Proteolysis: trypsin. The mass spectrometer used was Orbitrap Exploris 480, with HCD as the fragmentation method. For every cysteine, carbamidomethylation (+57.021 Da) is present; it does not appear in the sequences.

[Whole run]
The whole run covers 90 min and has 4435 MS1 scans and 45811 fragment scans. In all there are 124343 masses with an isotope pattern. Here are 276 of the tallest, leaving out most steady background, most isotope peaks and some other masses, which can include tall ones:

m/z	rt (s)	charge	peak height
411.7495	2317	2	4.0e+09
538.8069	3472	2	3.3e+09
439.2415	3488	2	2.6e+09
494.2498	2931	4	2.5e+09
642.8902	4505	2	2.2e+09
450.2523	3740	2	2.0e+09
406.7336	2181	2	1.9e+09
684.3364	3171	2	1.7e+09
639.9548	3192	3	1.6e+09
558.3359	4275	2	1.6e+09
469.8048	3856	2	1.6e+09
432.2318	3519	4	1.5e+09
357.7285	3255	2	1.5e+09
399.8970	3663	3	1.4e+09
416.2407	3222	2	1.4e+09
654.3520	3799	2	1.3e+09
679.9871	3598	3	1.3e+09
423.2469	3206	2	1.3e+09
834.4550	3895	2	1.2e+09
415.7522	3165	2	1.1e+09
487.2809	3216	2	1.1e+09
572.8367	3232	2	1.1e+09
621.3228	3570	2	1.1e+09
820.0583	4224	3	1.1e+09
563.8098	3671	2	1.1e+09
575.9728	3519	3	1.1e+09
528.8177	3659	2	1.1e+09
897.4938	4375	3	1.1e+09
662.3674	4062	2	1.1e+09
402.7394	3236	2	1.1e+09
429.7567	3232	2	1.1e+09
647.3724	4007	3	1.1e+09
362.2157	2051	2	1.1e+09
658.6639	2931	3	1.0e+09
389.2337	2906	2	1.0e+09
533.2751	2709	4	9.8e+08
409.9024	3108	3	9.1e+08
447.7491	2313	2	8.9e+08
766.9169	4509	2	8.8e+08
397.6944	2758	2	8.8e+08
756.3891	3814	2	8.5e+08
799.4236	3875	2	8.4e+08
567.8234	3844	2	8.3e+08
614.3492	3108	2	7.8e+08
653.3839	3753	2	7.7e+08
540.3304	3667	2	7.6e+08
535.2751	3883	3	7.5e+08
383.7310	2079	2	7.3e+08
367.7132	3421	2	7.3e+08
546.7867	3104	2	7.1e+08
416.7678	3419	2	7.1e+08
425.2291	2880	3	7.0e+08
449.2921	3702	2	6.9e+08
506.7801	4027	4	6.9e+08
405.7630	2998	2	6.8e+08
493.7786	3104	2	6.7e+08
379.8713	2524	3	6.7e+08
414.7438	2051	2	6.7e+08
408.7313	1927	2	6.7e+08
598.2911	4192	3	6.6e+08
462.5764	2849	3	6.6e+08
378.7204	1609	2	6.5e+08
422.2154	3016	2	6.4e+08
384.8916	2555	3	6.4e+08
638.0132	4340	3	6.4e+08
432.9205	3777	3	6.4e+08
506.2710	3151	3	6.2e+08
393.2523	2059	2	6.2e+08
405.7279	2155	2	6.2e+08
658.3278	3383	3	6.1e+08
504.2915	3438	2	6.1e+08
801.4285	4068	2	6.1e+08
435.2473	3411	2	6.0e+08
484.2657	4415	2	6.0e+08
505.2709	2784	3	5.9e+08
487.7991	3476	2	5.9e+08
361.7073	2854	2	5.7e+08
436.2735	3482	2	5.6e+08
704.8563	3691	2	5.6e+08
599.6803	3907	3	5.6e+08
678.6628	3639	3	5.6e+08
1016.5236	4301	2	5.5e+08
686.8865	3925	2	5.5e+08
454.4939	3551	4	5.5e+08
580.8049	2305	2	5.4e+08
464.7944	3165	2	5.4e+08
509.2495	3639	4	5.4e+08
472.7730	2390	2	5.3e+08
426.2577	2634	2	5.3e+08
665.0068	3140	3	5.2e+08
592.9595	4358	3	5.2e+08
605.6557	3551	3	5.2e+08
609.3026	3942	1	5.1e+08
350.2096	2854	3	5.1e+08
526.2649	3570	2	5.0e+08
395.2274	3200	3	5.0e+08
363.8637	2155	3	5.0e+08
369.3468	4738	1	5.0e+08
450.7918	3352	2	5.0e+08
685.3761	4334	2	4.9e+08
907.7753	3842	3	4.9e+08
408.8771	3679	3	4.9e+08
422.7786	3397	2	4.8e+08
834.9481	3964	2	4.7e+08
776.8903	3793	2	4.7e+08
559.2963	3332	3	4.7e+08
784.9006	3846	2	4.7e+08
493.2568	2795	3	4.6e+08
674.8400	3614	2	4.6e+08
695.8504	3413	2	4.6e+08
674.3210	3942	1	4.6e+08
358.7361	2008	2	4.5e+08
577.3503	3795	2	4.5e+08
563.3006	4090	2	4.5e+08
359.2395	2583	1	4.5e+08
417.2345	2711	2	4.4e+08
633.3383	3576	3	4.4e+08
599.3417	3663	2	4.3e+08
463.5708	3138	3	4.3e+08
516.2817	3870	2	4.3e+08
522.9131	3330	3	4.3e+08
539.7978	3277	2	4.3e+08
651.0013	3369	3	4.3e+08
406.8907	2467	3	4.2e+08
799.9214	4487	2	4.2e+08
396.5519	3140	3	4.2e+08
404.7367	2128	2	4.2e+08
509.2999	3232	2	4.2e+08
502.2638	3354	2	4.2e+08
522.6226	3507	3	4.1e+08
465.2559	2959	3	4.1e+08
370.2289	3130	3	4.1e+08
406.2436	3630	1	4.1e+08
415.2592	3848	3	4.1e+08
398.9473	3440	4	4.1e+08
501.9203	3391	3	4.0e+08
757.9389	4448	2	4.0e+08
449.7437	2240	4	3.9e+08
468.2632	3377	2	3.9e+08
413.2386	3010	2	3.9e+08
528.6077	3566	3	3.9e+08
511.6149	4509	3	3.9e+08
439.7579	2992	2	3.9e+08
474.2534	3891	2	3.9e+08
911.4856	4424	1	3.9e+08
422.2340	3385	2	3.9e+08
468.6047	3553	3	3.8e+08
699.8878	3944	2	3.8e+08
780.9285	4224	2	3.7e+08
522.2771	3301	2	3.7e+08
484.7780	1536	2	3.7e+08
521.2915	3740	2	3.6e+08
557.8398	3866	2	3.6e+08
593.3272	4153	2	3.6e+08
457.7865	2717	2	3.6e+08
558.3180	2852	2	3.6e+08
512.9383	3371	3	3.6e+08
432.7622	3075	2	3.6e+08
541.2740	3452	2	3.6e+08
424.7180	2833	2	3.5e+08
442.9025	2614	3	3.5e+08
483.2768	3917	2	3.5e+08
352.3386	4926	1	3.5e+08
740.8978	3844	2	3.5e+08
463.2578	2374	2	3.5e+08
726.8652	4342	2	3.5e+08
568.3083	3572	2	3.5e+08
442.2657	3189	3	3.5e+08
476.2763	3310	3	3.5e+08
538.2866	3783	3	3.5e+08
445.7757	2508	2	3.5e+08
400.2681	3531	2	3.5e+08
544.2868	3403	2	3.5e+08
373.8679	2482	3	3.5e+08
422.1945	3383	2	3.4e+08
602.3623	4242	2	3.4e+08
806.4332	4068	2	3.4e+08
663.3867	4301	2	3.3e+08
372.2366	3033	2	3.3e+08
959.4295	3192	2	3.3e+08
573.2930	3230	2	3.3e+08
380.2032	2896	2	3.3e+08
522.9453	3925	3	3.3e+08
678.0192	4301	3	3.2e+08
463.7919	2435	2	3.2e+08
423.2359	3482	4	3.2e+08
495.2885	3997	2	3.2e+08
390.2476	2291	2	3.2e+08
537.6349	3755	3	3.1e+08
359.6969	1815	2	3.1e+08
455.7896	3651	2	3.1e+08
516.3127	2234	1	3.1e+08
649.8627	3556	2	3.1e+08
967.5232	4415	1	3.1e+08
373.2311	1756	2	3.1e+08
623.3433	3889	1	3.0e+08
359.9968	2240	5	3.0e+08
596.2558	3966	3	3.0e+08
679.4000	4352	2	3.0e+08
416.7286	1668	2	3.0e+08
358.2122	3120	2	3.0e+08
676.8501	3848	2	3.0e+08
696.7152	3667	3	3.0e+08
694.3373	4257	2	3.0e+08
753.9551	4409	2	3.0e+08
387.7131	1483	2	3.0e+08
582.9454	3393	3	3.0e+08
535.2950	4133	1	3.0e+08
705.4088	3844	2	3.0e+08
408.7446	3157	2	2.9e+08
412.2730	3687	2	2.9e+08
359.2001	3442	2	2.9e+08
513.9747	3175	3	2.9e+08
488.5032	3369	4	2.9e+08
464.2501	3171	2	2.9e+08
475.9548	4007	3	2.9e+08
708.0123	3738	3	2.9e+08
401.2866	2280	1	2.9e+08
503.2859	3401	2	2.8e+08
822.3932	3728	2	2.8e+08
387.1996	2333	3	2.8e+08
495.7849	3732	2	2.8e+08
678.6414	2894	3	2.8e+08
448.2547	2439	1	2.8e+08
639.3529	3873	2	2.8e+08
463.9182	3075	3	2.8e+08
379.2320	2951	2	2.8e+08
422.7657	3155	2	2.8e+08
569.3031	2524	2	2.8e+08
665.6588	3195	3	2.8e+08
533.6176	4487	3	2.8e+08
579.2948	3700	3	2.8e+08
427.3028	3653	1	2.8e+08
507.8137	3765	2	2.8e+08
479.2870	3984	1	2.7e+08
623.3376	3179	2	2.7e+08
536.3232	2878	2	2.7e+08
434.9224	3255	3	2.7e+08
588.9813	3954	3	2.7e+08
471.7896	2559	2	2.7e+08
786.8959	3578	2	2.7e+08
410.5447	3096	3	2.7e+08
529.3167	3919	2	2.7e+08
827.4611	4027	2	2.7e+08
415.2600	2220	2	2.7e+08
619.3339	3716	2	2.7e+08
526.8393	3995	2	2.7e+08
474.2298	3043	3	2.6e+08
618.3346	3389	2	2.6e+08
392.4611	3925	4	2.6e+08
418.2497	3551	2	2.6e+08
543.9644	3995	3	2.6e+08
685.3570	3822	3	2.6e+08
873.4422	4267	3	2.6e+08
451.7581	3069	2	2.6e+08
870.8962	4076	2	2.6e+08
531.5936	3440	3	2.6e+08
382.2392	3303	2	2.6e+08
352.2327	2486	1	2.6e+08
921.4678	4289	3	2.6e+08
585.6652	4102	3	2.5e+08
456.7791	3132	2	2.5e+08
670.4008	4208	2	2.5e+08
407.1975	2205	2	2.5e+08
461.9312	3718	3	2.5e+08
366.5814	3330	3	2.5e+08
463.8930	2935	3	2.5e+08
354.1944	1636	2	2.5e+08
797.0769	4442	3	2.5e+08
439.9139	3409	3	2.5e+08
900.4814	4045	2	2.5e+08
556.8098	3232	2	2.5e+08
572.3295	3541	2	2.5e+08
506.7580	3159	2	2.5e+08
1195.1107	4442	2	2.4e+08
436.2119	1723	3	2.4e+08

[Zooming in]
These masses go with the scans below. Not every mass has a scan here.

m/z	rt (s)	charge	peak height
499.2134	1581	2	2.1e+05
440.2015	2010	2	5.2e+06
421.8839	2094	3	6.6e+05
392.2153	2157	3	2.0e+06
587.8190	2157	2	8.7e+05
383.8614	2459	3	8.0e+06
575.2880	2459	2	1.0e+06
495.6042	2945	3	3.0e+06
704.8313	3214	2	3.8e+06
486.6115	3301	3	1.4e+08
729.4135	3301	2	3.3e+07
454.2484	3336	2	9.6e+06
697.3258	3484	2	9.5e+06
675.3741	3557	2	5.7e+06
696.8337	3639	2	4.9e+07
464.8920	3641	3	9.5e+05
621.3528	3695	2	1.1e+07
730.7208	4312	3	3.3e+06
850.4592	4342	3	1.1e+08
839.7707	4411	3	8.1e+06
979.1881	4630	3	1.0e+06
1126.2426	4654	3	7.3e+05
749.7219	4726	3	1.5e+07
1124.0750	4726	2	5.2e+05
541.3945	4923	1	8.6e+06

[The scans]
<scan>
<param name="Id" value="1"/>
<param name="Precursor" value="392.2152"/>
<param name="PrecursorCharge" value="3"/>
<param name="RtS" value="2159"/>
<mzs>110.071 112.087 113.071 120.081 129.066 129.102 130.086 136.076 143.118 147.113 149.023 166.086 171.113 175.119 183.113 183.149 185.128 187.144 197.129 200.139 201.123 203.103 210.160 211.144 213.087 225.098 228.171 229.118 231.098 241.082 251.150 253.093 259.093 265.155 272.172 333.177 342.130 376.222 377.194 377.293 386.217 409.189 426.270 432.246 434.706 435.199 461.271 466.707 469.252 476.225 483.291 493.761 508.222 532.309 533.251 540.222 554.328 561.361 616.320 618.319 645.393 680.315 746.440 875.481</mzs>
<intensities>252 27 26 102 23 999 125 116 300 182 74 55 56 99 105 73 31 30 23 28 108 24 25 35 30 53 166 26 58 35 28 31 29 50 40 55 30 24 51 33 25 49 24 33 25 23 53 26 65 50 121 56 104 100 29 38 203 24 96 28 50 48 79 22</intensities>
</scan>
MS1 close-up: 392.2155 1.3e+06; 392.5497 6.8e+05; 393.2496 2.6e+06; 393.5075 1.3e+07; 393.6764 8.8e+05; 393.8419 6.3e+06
ID: AVEETLAKGEK (0.99)
What each peak is:
147.113: y1
333.177: y3
461.271: y4
532.309: y5
645.393: y6
746.440: y7
875.481: y8
171.113: b2
129.102: y1-H2O
130.086: y1-NH3
493.761: y9-H2O^2
143.118: a2

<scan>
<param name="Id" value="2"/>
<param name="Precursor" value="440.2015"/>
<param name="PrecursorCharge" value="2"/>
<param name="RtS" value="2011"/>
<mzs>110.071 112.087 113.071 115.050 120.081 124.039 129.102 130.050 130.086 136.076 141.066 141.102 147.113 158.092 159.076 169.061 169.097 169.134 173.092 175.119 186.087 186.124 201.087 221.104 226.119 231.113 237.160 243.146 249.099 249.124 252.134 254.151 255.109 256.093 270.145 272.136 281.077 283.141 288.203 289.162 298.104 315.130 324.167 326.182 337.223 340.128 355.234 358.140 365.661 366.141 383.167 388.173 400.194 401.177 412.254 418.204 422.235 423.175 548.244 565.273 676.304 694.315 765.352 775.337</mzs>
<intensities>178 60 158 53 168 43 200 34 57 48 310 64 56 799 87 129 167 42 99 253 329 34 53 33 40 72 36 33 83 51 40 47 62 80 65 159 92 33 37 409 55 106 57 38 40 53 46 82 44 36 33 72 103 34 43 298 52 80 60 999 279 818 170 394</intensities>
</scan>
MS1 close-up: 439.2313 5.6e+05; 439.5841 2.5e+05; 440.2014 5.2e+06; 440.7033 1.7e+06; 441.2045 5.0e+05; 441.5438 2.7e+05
ID: NAEFENR (0.99)
What each peak is:
175.119: y1
289.162: y2
418.204: y3
565.273: y4
283.141: y4^2
694.315: y5
765.352: y6
186.087: b2
315.130: b3
272.136: y2-NH3
400.194: y3-H2O
401.177: y3-NH3
548.244: y4-NH3
676.304: y5-H2O
169.061: b2-NH3
298.104: b3-NH3
158.092: a2
173.092: int. AE-CO
201.087: int. AE
112.087: imm(R-NH3)
120.081: imm(F)

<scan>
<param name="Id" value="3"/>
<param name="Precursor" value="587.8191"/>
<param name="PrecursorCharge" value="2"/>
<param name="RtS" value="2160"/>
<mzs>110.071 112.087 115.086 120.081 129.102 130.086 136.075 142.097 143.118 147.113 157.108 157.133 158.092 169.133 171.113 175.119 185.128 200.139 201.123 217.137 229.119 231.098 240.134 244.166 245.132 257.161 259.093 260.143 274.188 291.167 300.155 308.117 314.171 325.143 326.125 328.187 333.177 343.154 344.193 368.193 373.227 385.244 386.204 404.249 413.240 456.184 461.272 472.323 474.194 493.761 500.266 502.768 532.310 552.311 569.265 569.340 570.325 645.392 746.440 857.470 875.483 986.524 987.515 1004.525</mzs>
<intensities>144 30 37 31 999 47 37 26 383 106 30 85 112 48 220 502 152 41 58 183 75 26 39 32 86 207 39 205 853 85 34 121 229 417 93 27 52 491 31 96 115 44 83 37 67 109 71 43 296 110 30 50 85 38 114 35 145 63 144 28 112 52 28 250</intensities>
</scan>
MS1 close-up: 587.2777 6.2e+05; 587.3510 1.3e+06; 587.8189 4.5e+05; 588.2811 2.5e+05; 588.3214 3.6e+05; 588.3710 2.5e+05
Same neutral mass as scan 1, at another charge and at about the same time. The peaks in common include that scan's b2, y1, y3, y4, y5, y6, y7 and y8.
ID: AVEETLAKGEK (0.99)
What each peak is:
147.113: y1
333.177: y3
461.272: y4
532.310: y5
645.392: y6
746.440: y7
875.483: y8
1004.525: y9
502.768: y9^2
171.113: b2
300.155: b3
129.102: y1-H2O
130.086: y1-NH3
857.470: y8-H2O
493.761: y9-H2O^2
143.118: a2
257.161: int. AKG
386.204: int. AKGE

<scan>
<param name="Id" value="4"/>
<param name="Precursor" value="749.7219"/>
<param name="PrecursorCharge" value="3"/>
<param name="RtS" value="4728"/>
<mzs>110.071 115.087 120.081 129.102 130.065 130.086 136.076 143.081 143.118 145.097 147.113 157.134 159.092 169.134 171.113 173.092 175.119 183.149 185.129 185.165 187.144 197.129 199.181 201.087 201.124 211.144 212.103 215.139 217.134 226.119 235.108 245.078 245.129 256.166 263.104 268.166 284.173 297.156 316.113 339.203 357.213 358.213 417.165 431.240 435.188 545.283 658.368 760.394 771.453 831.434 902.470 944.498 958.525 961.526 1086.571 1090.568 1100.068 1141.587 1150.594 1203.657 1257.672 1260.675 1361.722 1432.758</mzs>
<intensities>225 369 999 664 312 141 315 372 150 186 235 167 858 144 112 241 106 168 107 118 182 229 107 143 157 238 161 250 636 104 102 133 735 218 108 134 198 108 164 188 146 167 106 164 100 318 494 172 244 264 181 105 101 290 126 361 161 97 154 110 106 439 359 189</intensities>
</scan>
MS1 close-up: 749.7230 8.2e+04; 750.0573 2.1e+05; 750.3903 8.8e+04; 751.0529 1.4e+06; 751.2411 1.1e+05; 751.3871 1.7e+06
ID: AALTAEDFATGLEWILNFHK (0.99)
What each peak is:
147.113: y1
284.173: y2
431.240: y3
545.283: y4
658.368: y5
771.453: y6
1086.571: y8
143.081: b2
256.166: b3
357.213: b4
129.102: y1-H2O
130.086: y1-NH3
339.203: b4-H2O
115.087: a2
316.113: int. AED
417.165: int. TAED
435.188: int. DFAT
110.071: imm(H)
120.081: imm(F)
159.092: imm(W)

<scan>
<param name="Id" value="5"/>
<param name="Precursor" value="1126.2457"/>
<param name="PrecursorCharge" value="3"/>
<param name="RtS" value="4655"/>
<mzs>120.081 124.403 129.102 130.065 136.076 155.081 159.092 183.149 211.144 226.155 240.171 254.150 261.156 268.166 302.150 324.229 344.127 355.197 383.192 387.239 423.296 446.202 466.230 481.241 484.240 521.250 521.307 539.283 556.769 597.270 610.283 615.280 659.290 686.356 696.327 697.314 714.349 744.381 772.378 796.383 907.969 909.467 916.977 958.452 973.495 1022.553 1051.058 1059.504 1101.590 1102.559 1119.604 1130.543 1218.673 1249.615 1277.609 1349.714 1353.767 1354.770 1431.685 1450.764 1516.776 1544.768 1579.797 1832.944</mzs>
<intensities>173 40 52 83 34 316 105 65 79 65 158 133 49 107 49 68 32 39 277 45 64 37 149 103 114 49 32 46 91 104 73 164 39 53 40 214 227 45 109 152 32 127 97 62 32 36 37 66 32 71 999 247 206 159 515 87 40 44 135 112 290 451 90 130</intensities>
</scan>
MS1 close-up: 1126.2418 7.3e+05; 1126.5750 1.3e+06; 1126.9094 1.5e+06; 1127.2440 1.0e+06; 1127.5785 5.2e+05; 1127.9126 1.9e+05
ID: AREGMNIWTAFPGIPGVETMVPIIVSEGYNK (0.99)
What each peak is:
261.156: y2
481.241: y4
610.283: y5
697.314: y6
796.383: y7
909.467: y8
1022.553: y9
1119.604: y10
1218.673: y11
1349.714: y12
1450.764: y13
1579.797: y14
1832.944: y17
916.977: y17^2
1102.559: y30^3
659.290: b6
772.378: b7
958.452: b8
1059.504: b9
1130.543: b10
1277.609: b11
1431.685: b13
1544.768: b14
129.102: y1-H2O
1101.590: y10-H2O
907.969: y17-H2O^2
521.250: b9-H2O^2
556.769: b10-H2O^2
744.381: a7
1249.615: a11
1516.776: a14
155.081: int. PG
183.149: int. IP-CO
211.144: int. IP
254.150: int. PGV
268.166: int. PGI
302.150: int. FPG
324.229: int. PII
383.192: int. PGVE
423.296: int. VPII
484.240: int. PGVET
521.307: int. PGIPGV
615.280: int. PGVETM
120.081: imm(F)
136.076: imm(Y)
159.092: imm(W)

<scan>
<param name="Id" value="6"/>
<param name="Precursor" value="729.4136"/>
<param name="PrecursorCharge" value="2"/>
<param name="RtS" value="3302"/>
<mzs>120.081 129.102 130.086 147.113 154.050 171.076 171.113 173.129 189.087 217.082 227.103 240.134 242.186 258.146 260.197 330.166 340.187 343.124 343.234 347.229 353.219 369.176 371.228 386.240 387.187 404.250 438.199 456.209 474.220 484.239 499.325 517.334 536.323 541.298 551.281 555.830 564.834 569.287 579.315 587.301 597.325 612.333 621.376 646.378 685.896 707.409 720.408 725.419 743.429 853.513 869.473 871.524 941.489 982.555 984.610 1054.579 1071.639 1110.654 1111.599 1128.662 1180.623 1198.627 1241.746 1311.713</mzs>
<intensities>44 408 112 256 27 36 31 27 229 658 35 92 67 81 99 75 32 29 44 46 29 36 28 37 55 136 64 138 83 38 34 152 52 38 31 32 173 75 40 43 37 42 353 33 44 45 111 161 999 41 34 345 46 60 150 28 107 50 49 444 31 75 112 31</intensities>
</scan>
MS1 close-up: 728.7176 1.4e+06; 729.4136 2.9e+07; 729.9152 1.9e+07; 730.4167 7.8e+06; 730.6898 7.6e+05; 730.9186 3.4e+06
ID: SEIGSLKPEIGSLK (0.99)
What each peak is:
147.113: y1
260.197: y2
347.229: y3
404.250: y4
517.334: y5
646.378: y6
743.429: y7
871.524: y8
984.610: y9
1071.639: y10
536.323: y10^2
1128.662: y11
564.834: y11^2
1241.746: y12
621.376: y12^2
685.896: y13^2
217.082: b2
330.166: b3
387.187: b4
474.220: b5
587.301: b6
941.489: b9
1054.579: b10
1111.599: b11
1198.627: b12
1311.713: b13
129.102: y1-H2O
130.086: y1-NH3
242.186: y2-H2O
386.240: y4-H2O
499.325: y5-H2O
725.419: y7-H2O
853.513: y8-H2O
1110.654: y11-H2O
555.830: y11-H2O^2
369.176: b4-H2O
456.209: b5-H2O
569.287: b6-H2O
1180.623: b12-H2O
189.087: a2
720.408: precursor-H2O^2
171.113: int. IG
227.103: int. PE
240.134: int. IGS-H2O
258.146: int. IGS
340.187: int. PEI
371.228: int. IGSL
484.239: int. PEIGS
597.325: int. PEIGSL

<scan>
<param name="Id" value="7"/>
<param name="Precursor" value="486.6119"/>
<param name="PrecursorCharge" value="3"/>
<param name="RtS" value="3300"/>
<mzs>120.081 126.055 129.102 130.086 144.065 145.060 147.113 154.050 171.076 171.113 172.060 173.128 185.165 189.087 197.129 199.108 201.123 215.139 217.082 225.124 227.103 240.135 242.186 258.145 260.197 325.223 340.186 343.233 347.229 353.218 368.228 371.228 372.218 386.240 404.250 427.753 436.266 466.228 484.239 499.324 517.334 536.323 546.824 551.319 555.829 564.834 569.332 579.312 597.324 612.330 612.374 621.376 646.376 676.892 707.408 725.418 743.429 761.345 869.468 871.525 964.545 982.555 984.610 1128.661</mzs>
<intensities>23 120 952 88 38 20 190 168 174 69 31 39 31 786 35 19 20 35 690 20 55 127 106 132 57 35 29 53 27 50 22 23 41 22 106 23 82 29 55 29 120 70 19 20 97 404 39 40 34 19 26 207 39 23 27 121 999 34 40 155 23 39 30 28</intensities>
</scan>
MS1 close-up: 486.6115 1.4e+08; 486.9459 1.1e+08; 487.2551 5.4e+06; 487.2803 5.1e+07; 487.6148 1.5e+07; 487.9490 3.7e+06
Same neutral mass as scan 6, at another charge and at about the same time. Recurring here: scan 6's y6, y7, y8, y9, y10^2, y11, y11^2 and y12^2.
ID: SEIGSLKPEIGSLK (0.99)
What each peak is:
147.113: y1
260.197: y2
347.229: y3
404.250: y4
517.334: y5
646.376: y6
743.429: y7
372.218: y7^2
871.525: y8
436.266: y8^2
984.610: y9
536.323: y10^2
1128.661: y11
564.834: y11^2
621.376: y12^2
217.082: b2
129.102: y1-H2O
130.086: y1-NH3
242.186: y2-H2O
386.240: y4-H2O
499.324: y5-H2O
725.418: y7-H2O
427.753: y8-NH3^2
555.829: y11-H2O^2
612.374: y12-H2O^2
676.892: y13-H2O^2
189.087: a2
145.060: int. GS
171.113: int. IG
173.128: int. SL-CO
199.108: int. PE-CO
201.123: int. SL
227.103: int. PE
240.135: int. IGS-H2O
258.145: int. IGS
340.186: int. PEI
371.228: int. IGSL
484.239: int. PEIGS
597.324: int. PEIGSL

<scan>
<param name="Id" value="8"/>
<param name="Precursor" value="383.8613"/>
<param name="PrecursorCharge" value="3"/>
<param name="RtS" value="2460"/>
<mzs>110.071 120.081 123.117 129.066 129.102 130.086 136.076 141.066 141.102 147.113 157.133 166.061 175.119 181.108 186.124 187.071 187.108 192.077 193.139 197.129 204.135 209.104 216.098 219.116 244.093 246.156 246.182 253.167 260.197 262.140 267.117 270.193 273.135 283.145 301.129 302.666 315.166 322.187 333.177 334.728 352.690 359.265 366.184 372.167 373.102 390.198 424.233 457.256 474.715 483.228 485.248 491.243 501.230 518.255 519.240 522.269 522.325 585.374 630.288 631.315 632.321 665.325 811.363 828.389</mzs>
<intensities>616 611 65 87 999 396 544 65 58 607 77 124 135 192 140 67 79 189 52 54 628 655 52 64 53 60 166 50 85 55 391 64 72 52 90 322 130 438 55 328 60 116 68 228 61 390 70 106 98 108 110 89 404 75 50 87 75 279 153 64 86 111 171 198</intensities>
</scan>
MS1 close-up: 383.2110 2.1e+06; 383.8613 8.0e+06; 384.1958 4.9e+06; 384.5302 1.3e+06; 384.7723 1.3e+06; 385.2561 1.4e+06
ID: LAHYFQGEGK (0.99)
What each peak is:
147.113: y1
204.135: y2
333.177: y3
390.198: y4
518.255: y5
665.325: y6
828.389: y7
483.228: y8^2
322.187: b3
485.248: b4
632.321: b5
129.102: y1-H2O
130.086: y1-NH3
186.124: y2-H2O
187.108: y2-NH3
315.166: y3-H2O
501.230: y5-NH3
811.363: y7-NH3
474.715: y8-NH3^2
157.133: a2
457.256: a4
181.108: int. AH-CO
187.071: int. GE
209.104: int. AH
244.093: int. GEG
273.135: int. HY-CO
301.129: int. HY
372.167: int. AHY
110.071: imm(H)
120.081: imm(F)
136.076: imm(Y)

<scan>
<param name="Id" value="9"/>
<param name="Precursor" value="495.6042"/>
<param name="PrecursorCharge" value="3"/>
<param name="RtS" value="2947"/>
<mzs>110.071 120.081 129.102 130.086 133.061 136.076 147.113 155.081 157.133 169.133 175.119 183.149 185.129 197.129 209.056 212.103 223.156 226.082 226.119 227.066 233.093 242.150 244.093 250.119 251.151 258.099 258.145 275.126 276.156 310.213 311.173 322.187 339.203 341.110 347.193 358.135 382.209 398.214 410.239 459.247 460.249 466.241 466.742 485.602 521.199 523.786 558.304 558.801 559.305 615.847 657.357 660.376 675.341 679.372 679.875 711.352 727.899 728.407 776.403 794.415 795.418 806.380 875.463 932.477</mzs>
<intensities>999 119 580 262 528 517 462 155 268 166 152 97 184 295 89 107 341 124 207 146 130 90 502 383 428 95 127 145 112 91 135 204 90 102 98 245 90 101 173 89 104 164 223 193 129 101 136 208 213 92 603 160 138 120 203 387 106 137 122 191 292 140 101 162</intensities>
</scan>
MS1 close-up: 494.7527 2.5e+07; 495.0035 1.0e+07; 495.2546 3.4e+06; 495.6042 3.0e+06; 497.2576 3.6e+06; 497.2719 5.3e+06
ID: no confident match

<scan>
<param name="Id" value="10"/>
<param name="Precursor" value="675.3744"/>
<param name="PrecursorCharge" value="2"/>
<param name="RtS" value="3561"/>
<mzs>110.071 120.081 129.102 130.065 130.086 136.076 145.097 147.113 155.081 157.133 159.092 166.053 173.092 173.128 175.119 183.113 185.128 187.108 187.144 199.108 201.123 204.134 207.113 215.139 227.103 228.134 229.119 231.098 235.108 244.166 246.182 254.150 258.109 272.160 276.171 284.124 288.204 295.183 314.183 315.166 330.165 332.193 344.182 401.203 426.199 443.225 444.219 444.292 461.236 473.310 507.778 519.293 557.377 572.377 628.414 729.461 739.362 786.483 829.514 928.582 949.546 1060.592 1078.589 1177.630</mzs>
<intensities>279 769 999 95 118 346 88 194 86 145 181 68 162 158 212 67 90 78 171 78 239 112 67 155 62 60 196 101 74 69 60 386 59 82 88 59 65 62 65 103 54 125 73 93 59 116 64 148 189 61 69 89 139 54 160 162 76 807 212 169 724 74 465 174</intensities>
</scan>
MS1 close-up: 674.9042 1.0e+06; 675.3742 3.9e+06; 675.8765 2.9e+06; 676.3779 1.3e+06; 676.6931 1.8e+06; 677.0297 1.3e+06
ID: ATVEYGTALGVIR (0.99)
What each peak is:
175.119: y1
288.204: y2
444.292: y4
557.377: y5
628.414: y6
729.461: y7
786.483: y8
949.546: y9
1078.589: y10
173.092: b2
272.160: b3
401.203: b4
155.081: b2-H2O
254.150: b3-H2O
145.097: a2
244.166: a3
330.165: int. TVE
136.076: imm(Y)

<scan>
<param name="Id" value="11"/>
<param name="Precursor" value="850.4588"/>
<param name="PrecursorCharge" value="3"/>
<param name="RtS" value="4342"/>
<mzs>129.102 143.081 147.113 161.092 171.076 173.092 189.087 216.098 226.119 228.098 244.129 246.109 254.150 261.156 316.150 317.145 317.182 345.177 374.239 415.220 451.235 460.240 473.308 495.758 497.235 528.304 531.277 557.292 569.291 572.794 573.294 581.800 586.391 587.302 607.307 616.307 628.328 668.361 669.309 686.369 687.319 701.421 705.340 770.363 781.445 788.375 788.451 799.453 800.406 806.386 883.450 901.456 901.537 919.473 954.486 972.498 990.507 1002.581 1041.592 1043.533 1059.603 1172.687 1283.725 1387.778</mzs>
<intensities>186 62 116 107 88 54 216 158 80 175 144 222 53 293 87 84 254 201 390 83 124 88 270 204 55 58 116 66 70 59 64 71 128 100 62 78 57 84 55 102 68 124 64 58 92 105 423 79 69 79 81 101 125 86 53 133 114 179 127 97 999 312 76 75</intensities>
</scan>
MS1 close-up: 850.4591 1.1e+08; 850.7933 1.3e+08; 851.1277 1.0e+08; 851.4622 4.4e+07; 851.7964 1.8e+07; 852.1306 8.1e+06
ID: TSGVSTTATLAATSQIGTLSDIVLNK (0.99)
What each peak is:
147.113: y1
261.156: y2
374.239: y3
473.308: y4
586.391: y5
701.421: y6
788.451: y7
901.537: y8
1002.581: y9
1059.603: y10
1172.687: y11
1387.778: y13
189.087: b2
246.109: b3
345.177: b4
705.340: b8
806.386: b9
919.473: b10
990.507: b11
129.102: y1-H2O
244.129: y2-NH3
1041.592: y10-H2O
1283.725: y12-NH3
171.076: b2-H2O
228.098: b3-H2O
788.375: b9-H2O
901.456: b10-H2O
972.498: b11-H2O
1043.533: b12-H2O
161.092: a2
317.182: a4
143.081: int. AA
173.092: int. TA
216.098: int. SQ
316.150: int. LSD
317.145: int. TSQ
415.220: int. SDIV

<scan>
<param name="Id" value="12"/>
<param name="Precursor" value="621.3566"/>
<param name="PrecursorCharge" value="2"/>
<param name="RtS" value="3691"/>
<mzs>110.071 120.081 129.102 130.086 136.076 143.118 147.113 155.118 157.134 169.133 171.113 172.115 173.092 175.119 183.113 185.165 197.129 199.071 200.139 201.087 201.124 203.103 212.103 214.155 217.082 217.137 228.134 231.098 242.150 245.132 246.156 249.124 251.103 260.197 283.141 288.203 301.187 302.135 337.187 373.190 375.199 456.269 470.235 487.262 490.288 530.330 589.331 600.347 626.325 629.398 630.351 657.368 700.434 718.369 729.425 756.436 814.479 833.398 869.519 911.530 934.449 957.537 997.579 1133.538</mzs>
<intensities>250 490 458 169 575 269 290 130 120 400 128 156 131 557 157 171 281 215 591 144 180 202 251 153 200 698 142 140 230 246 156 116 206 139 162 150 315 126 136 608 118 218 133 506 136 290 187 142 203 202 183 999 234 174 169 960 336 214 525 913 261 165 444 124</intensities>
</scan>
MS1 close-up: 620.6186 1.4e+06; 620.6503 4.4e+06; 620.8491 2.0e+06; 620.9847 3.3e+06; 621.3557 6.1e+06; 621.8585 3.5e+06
ID: MIQIVGIGPGTR (0.99)
What each peak is:
175.119: y1
487.262: y5
600.347: y6
657.368: y7
756.436: y8
869.519: y9
997.579: y10
245.132: b2
373.190: b3
470.235: y5-NH3
490.288: y10-H2O^2
217.137: a2
212.103: int. GPG
228.134: int. GIG
Likely interfering peptide: GGVTEAVIAQTDETLEAR, charge 3, m/z 620.65; its peaks: y2 246.156, y3 375.199, y5 589.331, y6 718.369, y7 833.398, y8 934.449, y10 1133.538

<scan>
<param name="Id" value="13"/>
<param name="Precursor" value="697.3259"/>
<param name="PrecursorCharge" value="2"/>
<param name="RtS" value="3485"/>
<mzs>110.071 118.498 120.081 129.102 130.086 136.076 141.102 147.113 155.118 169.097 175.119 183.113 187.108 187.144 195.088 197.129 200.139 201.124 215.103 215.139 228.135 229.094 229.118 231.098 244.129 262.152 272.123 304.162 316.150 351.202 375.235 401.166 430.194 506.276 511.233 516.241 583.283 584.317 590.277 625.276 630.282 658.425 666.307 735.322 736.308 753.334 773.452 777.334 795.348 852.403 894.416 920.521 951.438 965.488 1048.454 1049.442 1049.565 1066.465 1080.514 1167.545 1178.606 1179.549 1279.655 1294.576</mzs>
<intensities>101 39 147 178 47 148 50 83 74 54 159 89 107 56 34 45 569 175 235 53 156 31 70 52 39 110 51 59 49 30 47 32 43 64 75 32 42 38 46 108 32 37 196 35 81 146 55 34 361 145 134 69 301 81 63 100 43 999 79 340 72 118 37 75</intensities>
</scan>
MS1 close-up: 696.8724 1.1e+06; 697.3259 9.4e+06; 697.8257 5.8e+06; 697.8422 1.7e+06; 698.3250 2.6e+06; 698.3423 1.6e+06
ID: VDIN(+0.98)GVECMISR (0.99)
What each peak is:
175.119: y1
262.152: y2
375.235: y3
506.276: y4
666.307: y5
795.348: y6
894.416: y7
951.438: y8
1066.465: y9
1179.549: y10
590.277: y10^2
1294.576: y11
215.103: b2
777.334: y6-H2O
1048.454: y9-H2O
1049.442: y9-NH3
187.108: a2
183.113: int. IS-H2O
201.124: int. IS
229.118: int. DI
272.123: int. N(+0.98)GV
401.166: int. DIN(+0.98)G

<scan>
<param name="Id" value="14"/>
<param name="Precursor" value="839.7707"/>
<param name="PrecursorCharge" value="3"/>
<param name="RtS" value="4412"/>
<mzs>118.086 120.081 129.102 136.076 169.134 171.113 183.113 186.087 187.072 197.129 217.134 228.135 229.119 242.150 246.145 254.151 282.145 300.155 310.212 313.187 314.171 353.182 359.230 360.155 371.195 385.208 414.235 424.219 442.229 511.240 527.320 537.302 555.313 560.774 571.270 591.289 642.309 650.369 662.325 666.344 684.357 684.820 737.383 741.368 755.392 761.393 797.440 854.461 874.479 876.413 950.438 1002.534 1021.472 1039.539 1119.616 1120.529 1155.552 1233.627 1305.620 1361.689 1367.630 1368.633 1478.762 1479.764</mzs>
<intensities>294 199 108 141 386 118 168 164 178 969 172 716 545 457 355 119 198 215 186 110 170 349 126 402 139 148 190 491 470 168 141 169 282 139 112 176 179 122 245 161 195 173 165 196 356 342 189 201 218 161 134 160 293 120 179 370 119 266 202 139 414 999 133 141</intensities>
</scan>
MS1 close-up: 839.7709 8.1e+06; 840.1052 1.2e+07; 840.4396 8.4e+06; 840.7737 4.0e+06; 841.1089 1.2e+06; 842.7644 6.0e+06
ID: EGLAAIEAVGQPFDPNLHEAVLQV (0.99)
What each peak is:
118.086: y1
246.145: y2
359.230: y3
1119.616: y10
1478.762: y13
187.072: b2
300.155: b3
371.195: b4
442.229: b5
555.313: b6
684.357: b7
755.392: b8
854.461: b9
1039.539: b11
228.135: y2-H2O
229.119: y2-NH3
282.145: b3-H2O
353.182: b4-H2O
424.219: b5-H2O
537.302: b6-H2O
666.344: b7-H2O
737.383: b8-H2O
414.235: a5
527.320: a6
242.150: int. GLA
313.187: int. GLAA
314.171: int. AIE
360.155: int. PFD
385.208: int. AAIE
591.289: int. PNLHE
662.325: int. PNLHEA
120.081: imm(F)
1479.764: y13 M+1

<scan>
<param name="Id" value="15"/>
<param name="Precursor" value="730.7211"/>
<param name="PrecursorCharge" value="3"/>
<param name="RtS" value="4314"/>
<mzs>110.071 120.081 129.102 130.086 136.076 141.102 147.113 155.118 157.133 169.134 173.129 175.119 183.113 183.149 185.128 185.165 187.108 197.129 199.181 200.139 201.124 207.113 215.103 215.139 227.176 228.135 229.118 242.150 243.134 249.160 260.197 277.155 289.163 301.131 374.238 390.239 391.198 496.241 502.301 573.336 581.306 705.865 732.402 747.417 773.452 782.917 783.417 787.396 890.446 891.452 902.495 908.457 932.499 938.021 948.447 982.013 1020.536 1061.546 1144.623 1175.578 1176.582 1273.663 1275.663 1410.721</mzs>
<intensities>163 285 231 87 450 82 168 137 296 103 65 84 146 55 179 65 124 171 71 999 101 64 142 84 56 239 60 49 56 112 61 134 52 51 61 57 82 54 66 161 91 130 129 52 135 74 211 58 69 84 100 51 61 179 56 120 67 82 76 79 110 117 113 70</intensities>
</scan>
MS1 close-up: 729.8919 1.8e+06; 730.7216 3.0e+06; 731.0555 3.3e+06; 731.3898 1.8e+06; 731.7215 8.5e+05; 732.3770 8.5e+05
ID: NIYLLYHEELESLAQNIK (0.99)
What each peak is:
147.113: y1
260.197: y2
374.238: y3
502.301: y4
573.336: y5
773.452: y7
902.495: y8
1144.623: y10
1273.663: y11
1410.721: y12
705.865: y12^2
787.396: y13^2
982.013: y16^2
228.135: b2
391.198: b3
1175.578: b9
129.102: y1-H2O
130.086: y1-NH3
200.139: a2
157.133: int. LA-CO
173.129: int. SL-CO
183.113: int. SL-H2O
185.128: int. LA
199.181: int. LL-CO
201.124: int. SL
215.139: int. EL-CO
227.176: int. LL
243.134: int. EL
249.160: int. IY-CO
277.155: int. IY
301.131: int. YH
390.239: int. IYL
110.071: imm(H)
136.076: imm(Y)
1176.582: b9 M+1

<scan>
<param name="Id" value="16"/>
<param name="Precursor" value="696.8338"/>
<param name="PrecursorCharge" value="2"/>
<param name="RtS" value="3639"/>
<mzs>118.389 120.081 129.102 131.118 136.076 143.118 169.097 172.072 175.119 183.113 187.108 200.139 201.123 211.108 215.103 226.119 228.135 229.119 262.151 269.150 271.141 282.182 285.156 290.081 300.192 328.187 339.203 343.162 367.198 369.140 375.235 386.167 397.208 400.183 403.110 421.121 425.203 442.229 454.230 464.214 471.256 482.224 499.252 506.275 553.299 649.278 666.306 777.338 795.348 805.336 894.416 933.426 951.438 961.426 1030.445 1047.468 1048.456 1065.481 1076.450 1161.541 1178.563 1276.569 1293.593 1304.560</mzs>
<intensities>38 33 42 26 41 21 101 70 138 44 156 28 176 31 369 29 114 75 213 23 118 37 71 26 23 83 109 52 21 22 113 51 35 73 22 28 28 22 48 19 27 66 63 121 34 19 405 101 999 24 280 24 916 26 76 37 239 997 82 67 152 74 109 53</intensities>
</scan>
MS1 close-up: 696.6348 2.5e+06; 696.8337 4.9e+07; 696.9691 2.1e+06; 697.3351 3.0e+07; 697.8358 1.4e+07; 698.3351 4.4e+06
Against scan 13, this peptide measures about 0.98 Da lighter. The peaks in common include that scan's y1, y2, y3, y4, y5, y6, y7 and y8. Moved by the same mass: that scan's y9 to 1065.481, y10 to 1178.563, y11 to 1293.593.
ID: VDINGVECMISR (0.99)
What each peak is:
175.119: y1
262.151: y2
375.235: y3
506.275: y4
666.306: y5
795.348: y6
894.416: y7
951.438: y8
1065.481: y9
1178.563: y10
1293.593: y11
215.103: b2
328.187: b3
442.229: b4
499.252: b5
649.278: y5-NH3
777.338: y6-H2O
933.426: y8-H2O
1047.468: y9-H2O
1048.456: y9-NH3
1161.541: y10-NH3
1276.569: y11-NH3
425.203: b4-NH3
482.224: b5-NH3
187.108: a2
300.192: a3
471.256: a5
172.072: int. NG
183.113: int. IS-H2O
200.139: int. IN-CO
201.123: int. IS
228.135: int. IN
229.119: int. DI
271.141: int. NGV
285.156: int. ING
290.081: int. EC
343.162: int. DIN
400.183: int. DING
403.110: int. ECM-H2O
421.121: int. ECM

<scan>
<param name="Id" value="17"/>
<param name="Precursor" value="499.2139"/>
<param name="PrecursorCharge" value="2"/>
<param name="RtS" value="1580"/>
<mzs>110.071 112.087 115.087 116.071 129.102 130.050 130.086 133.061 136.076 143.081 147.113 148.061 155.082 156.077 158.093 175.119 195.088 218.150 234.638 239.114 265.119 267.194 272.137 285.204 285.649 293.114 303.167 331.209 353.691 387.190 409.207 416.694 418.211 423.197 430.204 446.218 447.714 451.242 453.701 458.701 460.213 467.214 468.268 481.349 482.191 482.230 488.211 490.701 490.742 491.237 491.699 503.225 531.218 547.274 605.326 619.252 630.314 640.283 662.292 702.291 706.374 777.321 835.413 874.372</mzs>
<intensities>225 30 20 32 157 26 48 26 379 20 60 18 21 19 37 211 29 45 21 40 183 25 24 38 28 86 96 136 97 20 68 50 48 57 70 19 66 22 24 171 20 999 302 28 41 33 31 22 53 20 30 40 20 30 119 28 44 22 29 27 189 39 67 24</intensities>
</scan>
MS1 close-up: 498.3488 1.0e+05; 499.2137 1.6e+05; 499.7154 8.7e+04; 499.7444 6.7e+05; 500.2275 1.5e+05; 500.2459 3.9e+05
ID: RDSEMM(+15.99)GR (0.80); or RDSEM(+15.99)MGR (0.10)
These differ only in where the modification sits.
What each peak is (top candidate):
175.119: y1
272.137: b2
488.211: b4
619.252: b5
158.093: y1-NH3
446.218: y4-CH4SO
662.292: y6-CH4SO
777.321: y7-CH4SO
702.291: b6-CH4SO
460.213: a4
467.214: precursor-CH4SO^2
490.701: precursor-NH3^2
112.087: imm(R-NH3)

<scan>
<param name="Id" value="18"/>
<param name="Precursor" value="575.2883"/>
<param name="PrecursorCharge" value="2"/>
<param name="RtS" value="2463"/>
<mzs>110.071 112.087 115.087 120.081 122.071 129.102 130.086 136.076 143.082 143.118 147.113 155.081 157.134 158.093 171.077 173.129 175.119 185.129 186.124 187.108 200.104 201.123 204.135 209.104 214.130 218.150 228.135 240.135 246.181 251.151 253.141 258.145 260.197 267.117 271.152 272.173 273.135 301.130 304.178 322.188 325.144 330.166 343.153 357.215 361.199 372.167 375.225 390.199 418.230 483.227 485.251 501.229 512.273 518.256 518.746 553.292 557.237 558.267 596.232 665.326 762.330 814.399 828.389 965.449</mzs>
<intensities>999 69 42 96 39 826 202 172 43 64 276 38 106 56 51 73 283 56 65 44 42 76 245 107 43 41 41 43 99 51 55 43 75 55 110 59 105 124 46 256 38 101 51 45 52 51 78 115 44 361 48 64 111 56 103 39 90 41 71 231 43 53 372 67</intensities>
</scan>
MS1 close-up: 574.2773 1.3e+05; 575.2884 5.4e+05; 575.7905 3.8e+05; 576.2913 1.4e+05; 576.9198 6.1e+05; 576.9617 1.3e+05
The same neutral mass as scan 8, in a different charge state and at about the same time. Recurring here: scan 8's b4, y1, y2, y4, y5, y6, y7 and y8^2.
ID: LAHYFQGEGK (0.99)
What each peak is:
147.113: y1
204.135: y2
390.199: y4
518.256: y5
665.326: y6
828.389: y7
965.449: y8
483.227: y8^2
518.746: y9^2
185.129: b2
322.188: b3
485.251: b4
129.102: y1-H2O
130.086: y1-NH3
186.124: y2-H2O
187.108: y2-NH3
501.229: y5-NH3
304.178: b3-H2O
157.134: a2
209.104: int. AH
273.135: int. HY-CO
301.130: int. HY
372.167: int. AHY
110.071: imm(H)
120.081: imm(F)
136.076: imm(Y)

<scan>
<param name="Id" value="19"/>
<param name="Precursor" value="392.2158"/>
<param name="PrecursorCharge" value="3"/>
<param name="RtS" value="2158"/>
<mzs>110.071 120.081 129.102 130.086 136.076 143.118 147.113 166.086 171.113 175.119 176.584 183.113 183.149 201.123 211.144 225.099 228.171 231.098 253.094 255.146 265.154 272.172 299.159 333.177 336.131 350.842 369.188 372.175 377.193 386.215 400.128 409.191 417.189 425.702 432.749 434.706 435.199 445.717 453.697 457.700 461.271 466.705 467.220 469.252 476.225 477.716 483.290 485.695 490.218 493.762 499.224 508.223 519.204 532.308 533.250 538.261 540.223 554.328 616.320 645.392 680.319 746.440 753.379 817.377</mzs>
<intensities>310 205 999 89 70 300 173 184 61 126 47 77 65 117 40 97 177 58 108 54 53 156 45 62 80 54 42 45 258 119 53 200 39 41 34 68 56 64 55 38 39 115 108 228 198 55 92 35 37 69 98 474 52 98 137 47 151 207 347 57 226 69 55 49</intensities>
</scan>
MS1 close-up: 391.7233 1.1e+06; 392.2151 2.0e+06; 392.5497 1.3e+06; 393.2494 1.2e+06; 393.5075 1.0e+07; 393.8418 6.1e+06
The same precursor as scan 1 and at about the same time. Shared peaks include scan 1's b2, y1, y3, y4, y5, y6 and y7.
ID: AVEETLAKGEK (0.90)
What each peak is:
147.113: y1
333.177: y3
461.271: y4
532.308: y5
645.392: y6
746.440: y7
171.113: b2
129.102: y1-H2O
130.086: y1-NH3
493.762: y9-H2O^2
143.118: a2
386.215: precursor-H2O^3

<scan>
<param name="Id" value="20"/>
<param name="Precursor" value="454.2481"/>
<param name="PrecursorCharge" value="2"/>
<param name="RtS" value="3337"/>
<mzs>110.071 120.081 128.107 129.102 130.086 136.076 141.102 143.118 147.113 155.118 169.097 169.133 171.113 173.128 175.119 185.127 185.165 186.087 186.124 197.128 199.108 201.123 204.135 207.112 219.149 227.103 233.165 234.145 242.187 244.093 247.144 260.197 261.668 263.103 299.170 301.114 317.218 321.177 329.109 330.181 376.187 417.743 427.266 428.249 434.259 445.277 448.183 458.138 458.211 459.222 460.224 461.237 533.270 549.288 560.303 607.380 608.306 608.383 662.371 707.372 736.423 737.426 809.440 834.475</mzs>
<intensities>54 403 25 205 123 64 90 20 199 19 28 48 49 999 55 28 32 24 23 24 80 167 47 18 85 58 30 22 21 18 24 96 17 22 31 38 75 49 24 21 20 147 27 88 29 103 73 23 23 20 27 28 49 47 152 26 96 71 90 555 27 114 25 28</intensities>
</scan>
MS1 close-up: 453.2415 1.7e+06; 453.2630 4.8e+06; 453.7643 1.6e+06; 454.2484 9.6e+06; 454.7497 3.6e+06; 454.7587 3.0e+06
ID: SLFDQGLK (0.99)
What each peak is:
147.113: y1
260.197: y2
317.218: y3
445.277: y4
560.303: y5
707.372: y6
201.123: b2
129.102: y1-H2O
130.086: y1-NH3
242.187: y2-H2O
427.266: y4-H2O
428.249: y4-NH3
330.181: b3-H2O
173.128: a2
143.118: int. GL-CO
171.113: int. GL
186.087: int. QG
244.093: int. DQ
263.103: int. FD
299.170: int. QGL
301.114: int. DQG
376.187: int. LFD
448.183: int. FDQG
120.081: imm(F)

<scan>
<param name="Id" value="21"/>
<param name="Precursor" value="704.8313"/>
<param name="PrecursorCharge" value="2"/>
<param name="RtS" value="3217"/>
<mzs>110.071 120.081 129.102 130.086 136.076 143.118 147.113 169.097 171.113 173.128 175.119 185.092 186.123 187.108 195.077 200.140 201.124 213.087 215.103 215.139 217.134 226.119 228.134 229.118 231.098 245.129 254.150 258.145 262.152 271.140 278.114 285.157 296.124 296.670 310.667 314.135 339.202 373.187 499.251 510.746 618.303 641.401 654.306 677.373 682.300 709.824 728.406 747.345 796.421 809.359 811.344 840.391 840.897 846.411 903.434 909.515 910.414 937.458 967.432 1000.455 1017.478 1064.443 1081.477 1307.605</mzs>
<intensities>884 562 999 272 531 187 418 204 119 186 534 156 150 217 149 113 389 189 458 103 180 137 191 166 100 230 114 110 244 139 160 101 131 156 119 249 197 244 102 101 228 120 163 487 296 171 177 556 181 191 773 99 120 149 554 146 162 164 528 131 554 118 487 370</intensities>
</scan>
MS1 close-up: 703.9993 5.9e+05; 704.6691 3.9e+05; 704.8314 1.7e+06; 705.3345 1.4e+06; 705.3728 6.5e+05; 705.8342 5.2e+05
Compared with scan 16, this peptide measures about 16.00 Da heavier. Recurring here: scan 16's b2, b5, y1 and y2. Moved by the same mass: scan 16's y5 to 682.300, y6 to 811.344, y7 to 910.414, y8 to 967.432, y9 to 1081.477.
ID: VDINGVECM(+15.99)ISR (0.99)
What each peak is:
175.119: y1
262.152: y2
682.300: y5
811.344: y6
910.414: y7
967.432: y8
1081.477: y9
215.103: b2
499.251: b5
618.303: y5-CH4SO
747.345: y6-CH4SO
846.411: y7-CH4SO
903.434: y8-CH4SO
1017.478: y9-CH4SO
1064.443: y9-NH3
187.108: a2
271.140: int. NGV
285.157: int. ING

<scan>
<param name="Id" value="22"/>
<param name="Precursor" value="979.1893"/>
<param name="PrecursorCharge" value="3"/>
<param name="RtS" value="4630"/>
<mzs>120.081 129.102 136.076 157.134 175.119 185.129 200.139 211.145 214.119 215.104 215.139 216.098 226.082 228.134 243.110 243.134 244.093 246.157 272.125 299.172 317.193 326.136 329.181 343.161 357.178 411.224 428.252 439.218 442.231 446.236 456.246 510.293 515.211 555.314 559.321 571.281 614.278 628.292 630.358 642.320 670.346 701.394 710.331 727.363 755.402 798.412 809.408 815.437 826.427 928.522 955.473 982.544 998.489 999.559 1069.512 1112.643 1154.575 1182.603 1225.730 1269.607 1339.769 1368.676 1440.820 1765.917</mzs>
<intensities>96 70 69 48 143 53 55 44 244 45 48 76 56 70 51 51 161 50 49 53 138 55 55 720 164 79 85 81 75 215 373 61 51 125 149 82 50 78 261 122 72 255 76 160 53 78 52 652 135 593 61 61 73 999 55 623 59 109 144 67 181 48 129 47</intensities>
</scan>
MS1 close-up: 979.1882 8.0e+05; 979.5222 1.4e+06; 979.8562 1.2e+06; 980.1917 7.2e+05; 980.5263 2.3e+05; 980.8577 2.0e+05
ID: VNEIVDGVENIANQTNLLALNAAIEAAR (0.99)
What each peak is:
175.119: y1
246.157: y2
317.193: y3
446.236: y4
559.321: y5
630.358: y6
701.394: y7
815.437: y8
928.522: y9
999.559: y10
1112.643: y11
1225.730: y12
1339.769: y13
1440.820: y14
214.119: b2
343.161: b3
456.246: b4
555.314: b5
670.346: b6
727.363: b7
826.427: b8
955.473: b9
1069.512: b10
1182.603: b11
798.412: y8-NH3
326.136: b3-NH3
439.218: b4-NH3
710.331: b7-NH3
809.408: b8-NH3
428.252: a4
157.134: int. IA-CO
185.129: int. IA
200.139: int. NI-CO
215.104: int. VD
215.139: int. EI-CO
216.098: int. TN
226.082: int. NE-H2O
228.134: int. NI
243.110: int. NQ
243.134: int. EI
244.093: int. NE
272.125: int. VDG
299.172: int. NIA
329.181: int. TNL
357.178: int. NEI

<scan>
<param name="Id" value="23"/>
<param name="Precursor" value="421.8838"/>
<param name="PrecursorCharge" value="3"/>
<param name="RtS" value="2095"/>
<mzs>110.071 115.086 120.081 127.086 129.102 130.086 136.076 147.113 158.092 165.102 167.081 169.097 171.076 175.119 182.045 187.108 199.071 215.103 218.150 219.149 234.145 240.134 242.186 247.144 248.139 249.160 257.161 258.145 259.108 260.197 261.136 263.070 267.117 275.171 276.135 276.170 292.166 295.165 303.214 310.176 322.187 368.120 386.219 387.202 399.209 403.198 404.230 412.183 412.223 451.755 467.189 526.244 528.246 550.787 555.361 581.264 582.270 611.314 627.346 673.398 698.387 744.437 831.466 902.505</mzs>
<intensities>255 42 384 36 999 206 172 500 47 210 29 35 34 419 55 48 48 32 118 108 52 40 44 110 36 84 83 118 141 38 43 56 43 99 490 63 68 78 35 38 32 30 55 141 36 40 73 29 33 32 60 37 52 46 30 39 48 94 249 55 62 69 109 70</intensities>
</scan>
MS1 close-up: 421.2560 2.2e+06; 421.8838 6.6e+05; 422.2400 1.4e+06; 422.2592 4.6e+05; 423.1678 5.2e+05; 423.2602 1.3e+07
ID: VDM(+15.99)ASAEQIRK (0.99)
What each peak is:
147.113: y1
303.214: y2
673.398: y5
744.437: y6
831.466: y7
902.505: y8
451.755: y8^2
215.103: b2
129.102: y1-H2O
130.086: y1-NH3
187.108: a2

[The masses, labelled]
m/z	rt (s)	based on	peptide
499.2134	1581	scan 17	RDSEMM(+15.99)GR (site uncertain)
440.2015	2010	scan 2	NAEFENR
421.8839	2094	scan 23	VDM(+15.99)ASAEQIRK
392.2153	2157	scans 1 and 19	AVEETLAKGEK
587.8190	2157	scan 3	AVEETLAKGEK
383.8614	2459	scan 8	LAHYFQGEGK
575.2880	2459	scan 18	LAHYFQGEGK
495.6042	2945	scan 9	unknown
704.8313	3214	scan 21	VDINGVECM(+15.99)ISR
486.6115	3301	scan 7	SEIGSLKPEIGSLK
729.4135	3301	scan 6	SEIGSLKPEIGSLK
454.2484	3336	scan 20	SLFDQGLK
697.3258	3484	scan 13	VDIN(+0.98)GVECMISR
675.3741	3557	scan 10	ATVEYGTALGVIR
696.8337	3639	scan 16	VDINGVECMISR
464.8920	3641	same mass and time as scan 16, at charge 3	VDINGVECMISR
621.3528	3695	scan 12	MIQIVGIGPGTR
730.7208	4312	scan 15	NIYLLYHEELESLAQNIK
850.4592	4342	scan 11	TSGVSTTATLAATSQIGTLSDIVLNK
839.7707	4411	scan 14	EGLAAIEAVGQPFDPNLHEAVLQV
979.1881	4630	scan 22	VNEIVDGVENIANQTNLLALNAAIEAAR
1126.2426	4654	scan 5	AREGMNIWTAFPGIPGVETMVPIIVSEGYNK
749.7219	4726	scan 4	AALTAEDFATGLEWILNFHK
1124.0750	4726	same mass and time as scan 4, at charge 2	AALTAEDFATGLEWILNFHK
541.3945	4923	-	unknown